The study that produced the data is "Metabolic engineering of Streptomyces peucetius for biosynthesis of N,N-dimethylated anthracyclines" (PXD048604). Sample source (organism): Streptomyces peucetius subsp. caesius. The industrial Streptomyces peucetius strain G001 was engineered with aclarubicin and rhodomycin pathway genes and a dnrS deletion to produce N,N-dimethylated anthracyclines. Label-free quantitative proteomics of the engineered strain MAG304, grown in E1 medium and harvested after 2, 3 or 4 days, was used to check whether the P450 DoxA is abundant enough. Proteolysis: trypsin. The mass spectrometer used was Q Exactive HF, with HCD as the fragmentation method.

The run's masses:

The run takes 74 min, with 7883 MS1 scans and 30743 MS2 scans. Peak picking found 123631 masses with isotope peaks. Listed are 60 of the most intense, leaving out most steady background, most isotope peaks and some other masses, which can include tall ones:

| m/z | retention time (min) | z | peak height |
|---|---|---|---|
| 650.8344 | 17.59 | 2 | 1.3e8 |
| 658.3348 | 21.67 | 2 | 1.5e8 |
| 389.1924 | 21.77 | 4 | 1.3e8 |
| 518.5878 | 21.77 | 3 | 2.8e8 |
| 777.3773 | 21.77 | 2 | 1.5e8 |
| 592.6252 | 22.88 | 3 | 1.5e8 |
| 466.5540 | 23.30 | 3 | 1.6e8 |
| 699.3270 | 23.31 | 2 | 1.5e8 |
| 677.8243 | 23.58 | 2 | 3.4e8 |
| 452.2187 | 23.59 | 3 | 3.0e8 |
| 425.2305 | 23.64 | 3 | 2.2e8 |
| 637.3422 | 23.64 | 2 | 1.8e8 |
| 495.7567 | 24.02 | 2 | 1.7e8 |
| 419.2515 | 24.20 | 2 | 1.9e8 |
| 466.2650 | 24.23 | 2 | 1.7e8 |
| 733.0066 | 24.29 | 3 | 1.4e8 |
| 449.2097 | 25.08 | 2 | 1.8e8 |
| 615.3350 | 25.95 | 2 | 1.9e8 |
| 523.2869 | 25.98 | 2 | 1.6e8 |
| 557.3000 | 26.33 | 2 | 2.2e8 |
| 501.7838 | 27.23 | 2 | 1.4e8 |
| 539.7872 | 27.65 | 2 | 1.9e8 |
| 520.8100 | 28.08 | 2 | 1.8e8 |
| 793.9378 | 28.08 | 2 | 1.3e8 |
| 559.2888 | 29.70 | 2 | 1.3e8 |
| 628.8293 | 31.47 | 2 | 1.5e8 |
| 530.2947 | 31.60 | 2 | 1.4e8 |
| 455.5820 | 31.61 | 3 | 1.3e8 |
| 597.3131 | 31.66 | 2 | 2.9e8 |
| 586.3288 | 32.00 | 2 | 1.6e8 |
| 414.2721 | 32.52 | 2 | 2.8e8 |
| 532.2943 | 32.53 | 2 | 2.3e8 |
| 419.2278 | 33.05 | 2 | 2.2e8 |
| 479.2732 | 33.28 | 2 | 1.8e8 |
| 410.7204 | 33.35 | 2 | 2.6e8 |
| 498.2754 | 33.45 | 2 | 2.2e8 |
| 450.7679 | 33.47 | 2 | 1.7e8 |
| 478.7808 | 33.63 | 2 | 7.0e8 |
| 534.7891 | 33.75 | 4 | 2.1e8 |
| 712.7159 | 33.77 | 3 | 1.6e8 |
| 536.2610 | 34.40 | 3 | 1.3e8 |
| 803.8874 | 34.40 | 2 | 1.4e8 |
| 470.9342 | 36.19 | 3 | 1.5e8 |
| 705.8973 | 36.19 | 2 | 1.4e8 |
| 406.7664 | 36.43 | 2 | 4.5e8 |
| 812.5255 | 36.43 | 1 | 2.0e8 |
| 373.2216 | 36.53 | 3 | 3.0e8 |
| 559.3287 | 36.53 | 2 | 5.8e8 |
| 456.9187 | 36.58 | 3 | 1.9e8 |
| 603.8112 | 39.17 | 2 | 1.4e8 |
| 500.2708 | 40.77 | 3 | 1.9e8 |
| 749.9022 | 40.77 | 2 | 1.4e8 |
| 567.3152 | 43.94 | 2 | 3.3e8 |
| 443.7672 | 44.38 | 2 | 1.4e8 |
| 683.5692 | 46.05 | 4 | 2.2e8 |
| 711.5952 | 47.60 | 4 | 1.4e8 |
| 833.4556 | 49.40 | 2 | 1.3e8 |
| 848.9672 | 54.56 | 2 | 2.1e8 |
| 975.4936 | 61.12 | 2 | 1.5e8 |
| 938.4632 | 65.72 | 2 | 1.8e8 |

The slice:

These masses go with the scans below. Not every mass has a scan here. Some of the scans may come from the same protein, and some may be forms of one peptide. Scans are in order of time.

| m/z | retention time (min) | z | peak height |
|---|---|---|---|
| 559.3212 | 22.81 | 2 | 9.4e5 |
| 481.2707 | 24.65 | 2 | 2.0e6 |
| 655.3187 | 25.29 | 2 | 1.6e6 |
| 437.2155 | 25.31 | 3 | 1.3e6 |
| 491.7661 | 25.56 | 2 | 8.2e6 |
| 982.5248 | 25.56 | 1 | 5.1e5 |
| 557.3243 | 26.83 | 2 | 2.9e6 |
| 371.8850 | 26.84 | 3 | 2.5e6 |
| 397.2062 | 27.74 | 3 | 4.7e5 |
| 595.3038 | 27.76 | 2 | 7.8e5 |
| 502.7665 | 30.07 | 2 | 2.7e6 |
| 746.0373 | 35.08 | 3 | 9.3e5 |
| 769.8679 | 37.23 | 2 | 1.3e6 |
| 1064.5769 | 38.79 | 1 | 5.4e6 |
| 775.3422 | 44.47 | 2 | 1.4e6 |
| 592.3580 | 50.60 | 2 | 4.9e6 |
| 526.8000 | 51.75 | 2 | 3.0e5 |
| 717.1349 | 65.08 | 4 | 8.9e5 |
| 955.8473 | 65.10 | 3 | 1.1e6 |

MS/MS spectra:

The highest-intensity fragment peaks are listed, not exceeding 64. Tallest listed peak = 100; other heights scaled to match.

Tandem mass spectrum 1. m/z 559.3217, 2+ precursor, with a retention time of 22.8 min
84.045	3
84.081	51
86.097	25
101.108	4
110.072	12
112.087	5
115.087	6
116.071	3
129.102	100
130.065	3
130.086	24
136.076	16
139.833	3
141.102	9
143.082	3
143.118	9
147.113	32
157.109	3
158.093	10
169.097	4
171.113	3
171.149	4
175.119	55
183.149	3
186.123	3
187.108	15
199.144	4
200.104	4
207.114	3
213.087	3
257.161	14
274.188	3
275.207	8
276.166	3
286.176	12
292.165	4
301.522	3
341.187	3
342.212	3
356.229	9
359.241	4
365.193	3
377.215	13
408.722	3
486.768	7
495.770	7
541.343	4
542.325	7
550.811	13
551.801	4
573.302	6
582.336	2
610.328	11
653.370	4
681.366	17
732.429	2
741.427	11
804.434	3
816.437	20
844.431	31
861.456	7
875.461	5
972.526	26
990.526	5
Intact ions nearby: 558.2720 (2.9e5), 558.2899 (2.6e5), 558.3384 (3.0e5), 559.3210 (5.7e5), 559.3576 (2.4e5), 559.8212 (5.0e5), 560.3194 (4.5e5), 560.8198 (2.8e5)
Peak identities: y1 = 175.12, imm. L/I = 86.10, prec-NH3²⁺ = 550.81, y3 = 377.22, b7 = 741.43, y1-NH3 = 158.09, imm. R-NH3 = 112.09, y1-H2O = 157.11, y2 = 276.17
Proposed sequence: RIVSVADTTR
Match confidence: 0.90
Other candidates: none close

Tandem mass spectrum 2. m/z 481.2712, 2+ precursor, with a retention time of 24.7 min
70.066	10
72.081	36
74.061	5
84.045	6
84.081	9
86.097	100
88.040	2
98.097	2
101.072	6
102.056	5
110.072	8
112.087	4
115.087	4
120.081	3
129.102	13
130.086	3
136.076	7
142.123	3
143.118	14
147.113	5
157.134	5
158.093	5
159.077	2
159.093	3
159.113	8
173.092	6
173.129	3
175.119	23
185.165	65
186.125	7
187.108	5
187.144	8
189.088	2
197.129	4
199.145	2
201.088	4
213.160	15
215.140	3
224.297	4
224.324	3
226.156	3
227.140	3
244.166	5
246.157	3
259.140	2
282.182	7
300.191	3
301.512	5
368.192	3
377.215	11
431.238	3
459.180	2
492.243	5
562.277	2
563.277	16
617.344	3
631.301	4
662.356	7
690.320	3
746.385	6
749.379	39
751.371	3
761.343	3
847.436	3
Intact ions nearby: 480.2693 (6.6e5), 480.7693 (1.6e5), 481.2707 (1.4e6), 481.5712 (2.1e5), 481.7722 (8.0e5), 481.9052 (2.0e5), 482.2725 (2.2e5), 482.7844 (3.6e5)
Peak identities: imm. L/I = 86.10, a2 = 185.17, y7 = 749.38, imm. V = 72.08, y1 = 175.12, y5 = 563.28, b2 = 213.16, y3 = 377.22, int(VS-CO) = 159.11, b3-H2O = 282.18, y6 = 662.36, int(VS) = 187.11, y4 = 492.24, y1-NH3 = 158.09, imm. T = 74.06, imm. R-NH3 = 112.09, b3 = 300.19, y2-NH3 = 259.14, imm. D = 88.04
Proposed sequence: IVSVADTTR
Match confidence: 0.99
Other candidates: none close

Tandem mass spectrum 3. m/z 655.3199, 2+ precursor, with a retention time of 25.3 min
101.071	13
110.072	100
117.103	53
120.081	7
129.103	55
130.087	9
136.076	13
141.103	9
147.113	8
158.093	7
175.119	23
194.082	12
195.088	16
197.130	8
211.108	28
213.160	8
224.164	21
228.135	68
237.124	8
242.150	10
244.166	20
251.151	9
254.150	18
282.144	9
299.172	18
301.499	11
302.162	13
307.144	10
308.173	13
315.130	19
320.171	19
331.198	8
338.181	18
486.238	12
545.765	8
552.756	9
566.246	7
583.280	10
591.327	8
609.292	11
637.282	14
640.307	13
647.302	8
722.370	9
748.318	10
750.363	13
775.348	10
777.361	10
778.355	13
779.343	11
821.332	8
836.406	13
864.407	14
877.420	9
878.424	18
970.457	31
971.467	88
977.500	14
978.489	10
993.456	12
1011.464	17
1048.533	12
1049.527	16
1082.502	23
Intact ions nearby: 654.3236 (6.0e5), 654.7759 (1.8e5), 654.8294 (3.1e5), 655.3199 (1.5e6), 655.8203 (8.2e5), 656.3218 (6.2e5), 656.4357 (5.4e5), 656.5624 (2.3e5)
Peak identities: imm. H = 110.07, b2 = 228.14, b2-NH3 = 211.11, y10 = 1082.50, y3-H2O = 315.13, b3 = 299.17, y9 = 1011.46, b9 = 977.50, b8 = 864.41, imm. Q = 101.07, y6 = 640.31, int(GHI) = 308.17, y9-H2O = 993.46, y5 = 583.28, y7 = 777.36, b3-NH3 = 282.14, imm. F = 120.08, y5-NH3 = 566.25
Proposed sequence: VQASFHGHIQDA
Match confidence: 0.99
Other candidates: none close

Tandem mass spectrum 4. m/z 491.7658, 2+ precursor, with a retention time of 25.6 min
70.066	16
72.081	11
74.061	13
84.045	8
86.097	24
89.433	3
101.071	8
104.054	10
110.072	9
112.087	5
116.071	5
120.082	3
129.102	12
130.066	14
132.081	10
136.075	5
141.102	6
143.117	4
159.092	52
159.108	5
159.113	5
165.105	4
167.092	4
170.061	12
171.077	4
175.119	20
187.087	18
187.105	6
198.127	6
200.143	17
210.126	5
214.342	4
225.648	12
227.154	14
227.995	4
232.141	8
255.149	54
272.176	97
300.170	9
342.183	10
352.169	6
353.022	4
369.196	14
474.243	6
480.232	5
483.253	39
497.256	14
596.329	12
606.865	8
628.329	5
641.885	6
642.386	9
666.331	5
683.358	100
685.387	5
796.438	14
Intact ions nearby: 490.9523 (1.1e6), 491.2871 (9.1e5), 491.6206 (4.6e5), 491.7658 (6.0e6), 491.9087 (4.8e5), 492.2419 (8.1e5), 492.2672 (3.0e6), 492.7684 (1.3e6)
Peak identities: y6 = 683.36, a2 = 272.18, imm. W = 159.09, prec-NH3²⁺ = 483.25, imm. L/I = 86.10, y1 = 175.12, y3 = 369.20, y4 = 497.26, y7 = 796.44, y5 = 596.33, imm. V = 72.08, y6²⁺ = 342.18, imm. H = 110.07, b2 = 300.17, imm. Q-NH3 = 84.05, imm. Q = 101.07, y2 = 232.14, int(SV) = 187.11, y3-NH3 = 352.17, imm. R-NH3 = 112.09, y6-NH3 = 666.33, int(SV-CO) = 159.11, y4-NH3 = 480.23
Proposed sequence: WISVQHGR
Match confidence: 0.99
Other candidates: none close

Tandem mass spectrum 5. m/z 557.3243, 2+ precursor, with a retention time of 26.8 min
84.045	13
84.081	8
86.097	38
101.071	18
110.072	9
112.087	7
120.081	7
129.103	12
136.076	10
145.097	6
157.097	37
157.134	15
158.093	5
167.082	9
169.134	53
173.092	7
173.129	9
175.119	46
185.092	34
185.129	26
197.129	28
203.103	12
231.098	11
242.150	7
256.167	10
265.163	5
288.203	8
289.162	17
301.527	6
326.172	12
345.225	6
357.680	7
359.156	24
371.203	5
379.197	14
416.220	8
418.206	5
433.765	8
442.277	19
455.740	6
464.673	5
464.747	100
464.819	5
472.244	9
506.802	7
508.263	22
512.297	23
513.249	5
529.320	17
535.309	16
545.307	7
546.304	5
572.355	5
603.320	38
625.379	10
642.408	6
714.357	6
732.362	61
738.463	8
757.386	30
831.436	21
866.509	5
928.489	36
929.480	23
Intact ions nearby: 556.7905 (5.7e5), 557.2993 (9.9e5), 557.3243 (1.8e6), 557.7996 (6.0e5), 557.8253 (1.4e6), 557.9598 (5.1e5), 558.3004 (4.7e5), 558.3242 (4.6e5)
Peak identities: y1 = 175.12, imm. L/I = 86.10, b3 = 359.16, y4-NH3 = 512.30, y7²⁺ = 442.28, imm. Q = 101.07, y4 = 529.32, imm. E-H2O = 84.05, a2 = 203.10, b2 = 231.10, y5-NH3 = 625.38, b4 = 472.24, y7-NH3²⁺ = 433.77, y6-NH3 = 738.46, imm. R-NH3 = 112.09, y8²⁺ = 506.80, y5 = 642.41, y7-NH3 = 866.51, y4²⁺ = 265.16, y1-NH3 = 158.09
Proposed sequence: TEQLLPTRR
Match confidence: 0.99
Other candidates: none close

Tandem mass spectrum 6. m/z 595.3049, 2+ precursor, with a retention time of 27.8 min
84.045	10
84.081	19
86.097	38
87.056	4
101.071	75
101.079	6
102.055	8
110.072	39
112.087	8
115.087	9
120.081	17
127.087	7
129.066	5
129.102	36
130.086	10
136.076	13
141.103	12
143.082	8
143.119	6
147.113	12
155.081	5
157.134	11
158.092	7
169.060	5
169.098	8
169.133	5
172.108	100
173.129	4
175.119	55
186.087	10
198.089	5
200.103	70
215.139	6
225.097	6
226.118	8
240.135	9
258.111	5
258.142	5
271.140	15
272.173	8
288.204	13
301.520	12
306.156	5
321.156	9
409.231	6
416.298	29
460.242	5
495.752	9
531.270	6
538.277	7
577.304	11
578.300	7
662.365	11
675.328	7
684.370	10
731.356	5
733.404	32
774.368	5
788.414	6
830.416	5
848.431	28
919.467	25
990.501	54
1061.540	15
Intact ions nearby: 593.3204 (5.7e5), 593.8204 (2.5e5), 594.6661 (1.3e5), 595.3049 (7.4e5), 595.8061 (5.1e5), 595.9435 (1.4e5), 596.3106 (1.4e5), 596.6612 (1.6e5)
Peak identities: a2 = 172.11, a1 = 101.07, b2 = 200.10, y1 = 175.12, y9 = 990.50, imm. L/I = 86.10, y6 = 733.40, y3 = 416.30, y7 = 848.43, y8 = 919.47, imm. K-NH3 = 84.08, b3 = 271.14, y10 = 1061.54, y2 = 288.20, y5 = 662.37, int(AA-CO) = 115.09, y9²⁺ = 495.75, int(AA) = 143.08, imm. R-NH3 = 112.09, y1-NH3 = 158.09, y10²⁺ = 531.27, y7-H2O = 830.42, int(AAD) = 258.11, b1 = 129.07
Proposed sequence: [+57.0215]-AAAADAMDKLR
Match confidence: 0.85
Other candidates: none close

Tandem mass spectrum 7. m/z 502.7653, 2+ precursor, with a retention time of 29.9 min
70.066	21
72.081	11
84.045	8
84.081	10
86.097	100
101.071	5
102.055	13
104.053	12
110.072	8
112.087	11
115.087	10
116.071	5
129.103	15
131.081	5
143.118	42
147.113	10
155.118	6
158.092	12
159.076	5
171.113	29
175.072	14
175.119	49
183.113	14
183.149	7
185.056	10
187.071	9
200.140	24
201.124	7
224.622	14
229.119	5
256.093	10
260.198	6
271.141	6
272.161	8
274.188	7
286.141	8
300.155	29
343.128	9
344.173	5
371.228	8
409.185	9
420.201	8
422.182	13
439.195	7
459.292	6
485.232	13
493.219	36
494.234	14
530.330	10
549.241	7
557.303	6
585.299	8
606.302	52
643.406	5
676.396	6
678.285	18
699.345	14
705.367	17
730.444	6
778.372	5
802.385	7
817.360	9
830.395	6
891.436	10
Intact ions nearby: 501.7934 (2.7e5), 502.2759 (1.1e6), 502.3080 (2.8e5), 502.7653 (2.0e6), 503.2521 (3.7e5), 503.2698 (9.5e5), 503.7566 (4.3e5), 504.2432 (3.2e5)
Peak identities: imm. L/I = 86.10, y5 = 606.30, y1 = 175.12, a2 = 143.12, y4 = 493.22, b3 = 300.16, b2 = 171.11, y6 = 705.37, y3 = 422.18, imm. E = 102.06, y1-NH3 = 158.09, imm. V = 72.08, imm. R-NH3 = 112.09, y8 = 891.44, int(GE) = 187.07, int(GEV) = 286.14, a3 = 272.16, imm. E-H2O = 84.05, int(VLAS) = 371.23, int(EV-CO) = 201.12, int(AS-CO) = 131.08, int(AS) = 159.08, int(EV) = 229.12
Proposed sequence: LGEVLASC[+57.0215]R
Match confidence: 0.99
Other candidates: none close

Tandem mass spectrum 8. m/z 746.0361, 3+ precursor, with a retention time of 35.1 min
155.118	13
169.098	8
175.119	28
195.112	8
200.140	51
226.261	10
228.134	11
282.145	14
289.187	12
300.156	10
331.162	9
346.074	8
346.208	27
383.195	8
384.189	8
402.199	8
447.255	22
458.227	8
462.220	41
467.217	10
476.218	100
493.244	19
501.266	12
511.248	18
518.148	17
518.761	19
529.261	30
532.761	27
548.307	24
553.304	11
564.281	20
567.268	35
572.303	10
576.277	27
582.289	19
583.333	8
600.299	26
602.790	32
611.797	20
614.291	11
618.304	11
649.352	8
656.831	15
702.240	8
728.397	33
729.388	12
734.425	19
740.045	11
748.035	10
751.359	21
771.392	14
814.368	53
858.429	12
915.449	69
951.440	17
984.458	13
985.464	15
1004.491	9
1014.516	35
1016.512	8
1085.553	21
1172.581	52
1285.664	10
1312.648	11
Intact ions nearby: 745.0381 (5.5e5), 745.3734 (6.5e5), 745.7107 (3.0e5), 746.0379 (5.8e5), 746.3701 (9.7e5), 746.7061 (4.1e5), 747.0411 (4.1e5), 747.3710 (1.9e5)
Peak identities: b9²⁺ = 476.22, y9 = 915.45, b8 = 814.37, y12 = 1172.58, a3 = 200.14, y10 = 1014.52, b11-H2O²⁺ = 567.27, b12-H2O²⁺ = 602.79, y1 = 175.12, b11²⁺ = 576.28, b10²⁺ = 532.76, y11 = 1085.55, b12²⁺ = 611.80, b9 = 951.44, y7 = 771.39, y8 = 858.43, b3 = 228.13, b6 = 614.29, b9-H2O²⁺ = 467.22, y13 = 1285.66, y9²⁺ = 458.23, y5 = 583.33
Proposed sequence: GLGRDDAEHLSAVGSGMHSLAR
Match confidence: 0.99
Other candidates: none close

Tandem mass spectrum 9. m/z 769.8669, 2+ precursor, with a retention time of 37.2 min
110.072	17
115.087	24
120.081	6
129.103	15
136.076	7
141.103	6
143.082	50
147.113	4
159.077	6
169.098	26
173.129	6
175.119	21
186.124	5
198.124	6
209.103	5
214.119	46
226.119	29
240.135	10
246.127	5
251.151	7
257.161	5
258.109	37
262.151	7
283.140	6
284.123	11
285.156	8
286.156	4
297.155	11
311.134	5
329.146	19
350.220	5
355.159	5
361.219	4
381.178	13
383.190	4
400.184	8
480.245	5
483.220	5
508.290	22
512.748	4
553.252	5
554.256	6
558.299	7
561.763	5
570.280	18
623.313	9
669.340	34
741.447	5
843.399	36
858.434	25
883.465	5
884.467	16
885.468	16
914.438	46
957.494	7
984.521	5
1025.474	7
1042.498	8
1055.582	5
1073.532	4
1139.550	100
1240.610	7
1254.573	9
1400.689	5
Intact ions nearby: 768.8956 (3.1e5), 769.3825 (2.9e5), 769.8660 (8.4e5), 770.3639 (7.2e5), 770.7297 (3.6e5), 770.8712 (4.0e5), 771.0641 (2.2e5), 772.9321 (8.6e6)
Peak identities: y10 = 1139.55, b2 = 143.08, y8 = 914.44, b3 = 214.12, int(AAD) = 258.11, y7 = 843.40, int(PQ) = 226.12, a2 = 115.09, y4 = 508.29, y1 = 175.12, int(AAAD) = 329.15, y10²⁺ = 570.28, int(ADP) = 284.12, int(PQA) = 297.16, y11 = 1254.57, y5 = 623.31, y9 = 1042.50, b4 = 285.16, b5 = 400.18, imm. Y = 136.08, y2 = 262.15, y9-NH3 = 1025.47, int(PQ-CO) = 198.12, imm. F = 120.08, a4 = 257.16, y10-NH3²⁺ = 561.76, a3 = 186.12, int(AADP) = 355.16, y9-H2O²⁺ = 512.75, y3 = 361.22
Proposed sequence: AAAADPQAGYDFVSR
Match confidence: 0.99
Other candidates: none close

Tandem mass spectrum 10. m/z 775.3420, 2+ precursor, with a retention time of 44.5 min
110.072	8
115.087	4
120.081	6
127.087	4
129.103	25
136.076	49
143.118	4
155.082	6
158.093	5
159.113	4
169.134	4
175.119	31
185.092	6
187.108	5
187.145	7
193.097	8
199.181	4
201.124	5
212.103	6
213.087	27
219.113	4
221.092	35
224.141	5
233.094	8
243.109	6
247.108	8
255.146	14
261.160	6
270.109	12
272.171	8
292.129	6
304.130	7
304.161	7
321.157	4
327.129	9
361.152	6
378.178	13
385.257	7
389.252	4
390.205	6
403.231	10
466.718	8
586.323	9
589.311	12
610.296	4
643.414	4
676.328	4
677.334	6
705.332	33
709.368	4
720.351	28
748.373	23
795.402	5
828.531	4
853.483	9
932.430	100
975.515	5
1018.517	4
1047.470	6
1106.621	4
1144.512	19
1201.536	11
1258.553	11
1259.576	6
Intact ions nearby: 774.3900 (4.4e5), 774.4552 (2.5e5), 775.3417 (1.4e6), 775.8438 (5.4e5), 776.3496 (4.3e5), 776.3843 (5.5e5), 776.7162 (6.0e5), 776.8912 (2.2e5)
Peak identities: y7 = 932.43, imm. Y = 136.08, b2 = 221.09, y1 = 175.12, y5 = 720.35, int(PD) = 213.09, y9 = 1144.51, int(GPD) = 270.11, y4 = 589.31, y11 = 1258.55, y10 = 1201.54, y3 = 403.23, int(GGPD) = 327.13, a2 = 193.10, y7²⁺ = 466.72, y2 = 304.16, int(GGP) = 212.10, int(PD-CO) = 185.09, b3 = 292.13, int(GP) = 155.08, int(GAGG) = 243.11, y1-NH3 = 158.09, int(GP-CO) = 127.09
Proposed sequence: YGAGGPDPDMWVER
Match confidence: 0.99
Other candidates: none close

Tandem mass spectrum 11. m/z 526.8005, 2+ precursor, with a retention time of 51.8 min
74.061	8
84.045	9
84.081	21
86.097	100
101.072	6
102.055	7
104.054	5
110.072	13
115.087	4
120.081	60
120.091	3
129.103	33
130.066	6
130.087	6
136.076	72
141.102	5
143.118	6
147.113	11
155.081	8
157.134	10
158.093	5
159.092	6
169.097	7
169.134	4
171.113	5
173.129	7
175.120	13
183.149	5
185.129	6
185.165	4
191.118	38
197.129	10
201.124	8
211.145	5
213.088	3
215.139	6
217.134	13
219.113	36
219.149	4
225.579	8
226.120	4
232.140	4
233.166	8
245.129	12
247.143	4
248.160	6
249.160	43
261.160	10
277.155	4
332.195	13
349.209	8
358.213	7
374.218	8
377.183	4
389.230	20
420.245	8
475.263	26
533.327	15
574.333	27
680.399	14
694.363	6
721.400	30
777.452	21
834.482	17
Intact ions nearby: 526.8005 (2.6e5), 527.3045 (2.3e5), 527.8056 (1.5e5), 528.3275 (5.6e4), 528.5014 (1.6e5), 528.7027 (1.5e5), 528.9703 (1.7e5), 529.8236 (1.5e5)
Peak identities: imm. L/I = 86.10, imm. F = 120.08, a2 = 191.12, b2 = 219.11, y7 = 721.40, y6 = 574.33, y5 = 475.26, y8 = 834.48, b3 = 332.20, y1 = 175.12, int(FL) = 261.16, int(VT) = 201.12, int(FL-CO) = 233.17, imm. T = 74.06, y4 = 374.22, int(VT-CO) = 173.13, y1-NH3 = 158.09, int(FV-CO) = 219.15, int(FV) = 247.14, y2 = 232.14
Proposed sequence: AFLFVTAAGR
Match confidence: 0.99
Other candidates: none close

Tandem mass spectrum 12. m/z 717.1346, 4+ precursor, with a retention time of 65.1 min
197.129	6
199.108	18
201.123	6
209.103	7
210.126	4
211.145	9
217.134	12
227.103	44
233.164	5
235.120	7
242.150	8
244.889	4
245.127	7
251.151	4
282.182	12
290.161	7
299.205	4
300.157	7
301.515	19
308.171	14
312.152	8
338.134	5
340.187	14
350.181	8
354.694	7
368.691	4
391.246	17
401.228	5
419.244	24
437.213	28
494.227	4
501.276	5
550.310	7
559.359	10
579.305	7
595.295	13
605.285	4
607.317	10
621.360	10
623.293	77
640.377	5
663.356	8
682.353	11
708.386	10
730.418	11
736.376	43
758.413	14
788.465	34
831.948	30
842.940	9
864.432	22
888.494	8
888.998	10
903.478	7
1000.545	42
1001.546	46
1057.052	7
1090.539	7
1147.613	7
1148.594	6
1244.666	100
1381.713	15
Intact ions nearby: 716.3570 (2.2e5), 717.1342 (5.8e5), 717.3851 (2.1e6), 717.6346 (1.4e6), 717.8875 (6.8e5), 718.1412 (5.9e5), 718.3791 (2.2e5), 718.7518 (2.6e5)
Peak identities: y12 = 1244.67, b5 = 623.29, y19²⁺ = 1001.55, int(PE) = 227.10, b6 = 736.38, y10 = 1000.55, y8 = 788.47, y16²⁺ = 831.95, b4 = 437.21, b7 = 864.43, int(PE-CO) = 199.11, y13 = 1381.71, b3 = 308.17, int(PEL) = 340.19, a5 = 595.30, int(PLA) = 282.18, y13-H2O²⁺ = 682.35, a6 = 708.39, int(PELPLA) = 621.36, y17²⁺ iso1 = 889.00, y5 = 559.36, int(LP) = 211.15, int(PLAHPF) = 663.36, y17²⁺ = 888.49, int(LQ) = 242.15, b5²⁺ = 312.15, y20-NH3²⁺ = 1057.05, y9 = 903.48, b9 = 1090.54, y11 = 1147.61, int(HP) = 235.12, int(AH) = 209.10, int(GLE) = 300.16, y2-NH3 = 245.13, b3-H2O = 290.16, int(LS) = 201.12, b5-H2O = 605.29, b6²⁺ = 368.69
Proposed sequence: HGLEWLQPELPLAHPFPDGTAALLSR
Match confidence: 0.99
Other candidates: none close

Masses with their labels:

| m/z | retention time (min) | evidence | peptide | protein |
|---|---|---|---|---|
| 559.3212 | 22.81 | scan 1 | RIVSVADTTR | TIR-like protein FxsC (A0ABY6I3B6) |
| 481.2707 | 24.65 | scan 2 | IVSVADTTR | TIR-like protein FxsC (A0ABY6I3B6) |
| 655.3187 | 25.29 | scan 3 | VQASFHGHIQDA | Roadblock/LC7 domain-containing protein (A0ABY6IGD3) |
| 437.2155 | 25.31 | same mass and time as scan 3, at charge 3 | VQASFHGHIQDA | Roadblock/LC7 domain-containing protein (A0ABY6IGD3) |
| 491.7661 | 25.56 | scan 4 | WISVQHGR | - |
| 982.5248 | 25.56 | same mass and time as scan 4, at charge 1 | WISVQHGR | - |
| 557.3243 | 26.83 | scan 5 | TEQLLPTRR | - |
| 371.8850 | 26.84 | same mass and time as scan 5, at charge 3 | TEQLLPTRR | - |
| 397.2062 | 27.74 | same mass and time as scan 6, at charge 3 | [+57.0215]-AAAADAMDKLR | - |
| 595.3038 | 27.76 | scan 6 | [+57.0215]-AAAADAMDKLR | - |
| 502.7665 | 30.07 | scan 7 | LGEVLASC[+57.0215]R | TIR-like protein FxsC (A0ABY6I3B6) |
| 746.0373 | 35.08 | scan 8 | GLGRDDAEHLSAVGSGMHSLAR | Roadblock/LC7 domain-containing protein (A0ABY6IGD3) |
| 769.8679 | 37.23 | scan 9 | AAAADPQAGYDFVSR | - |
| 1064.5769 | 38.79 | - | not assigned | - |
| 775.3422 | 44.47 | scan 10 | YGAGGPDPDMWVER | TIR-like protein FxsC (A0ABY6I3B6) |
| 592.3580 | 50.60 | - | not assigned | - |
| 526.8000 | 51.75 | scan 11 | AFLFVTAAGR | Roadblock/LC7 domain-containing protein (A0ABY6IGD3) |
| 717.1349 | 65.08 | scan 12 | HGLEWLQPELPLAHPFPDGTAALLSR | - |
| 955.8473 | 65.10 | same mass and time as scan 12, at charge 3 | HGLEWLQPELPLAHPFPDGTAALLSR | - |

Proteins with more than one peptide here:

- Scans 1, 2, 7 and 10: 4 peptides of TIR-like protein FxsC (OGH68_07455, A0ABY6I3B6). These scans cover residues 25-38, 76-84 and 184-193 of its 445 residues.
- Scans 3, 8 and 11: 3 peptides of Roadblock/LC7 domain-containing protein (OGH68_34535, A0ABY6IGD3). These scans cover residues 43-64, 85-94 and 132-143 of its 143 residues.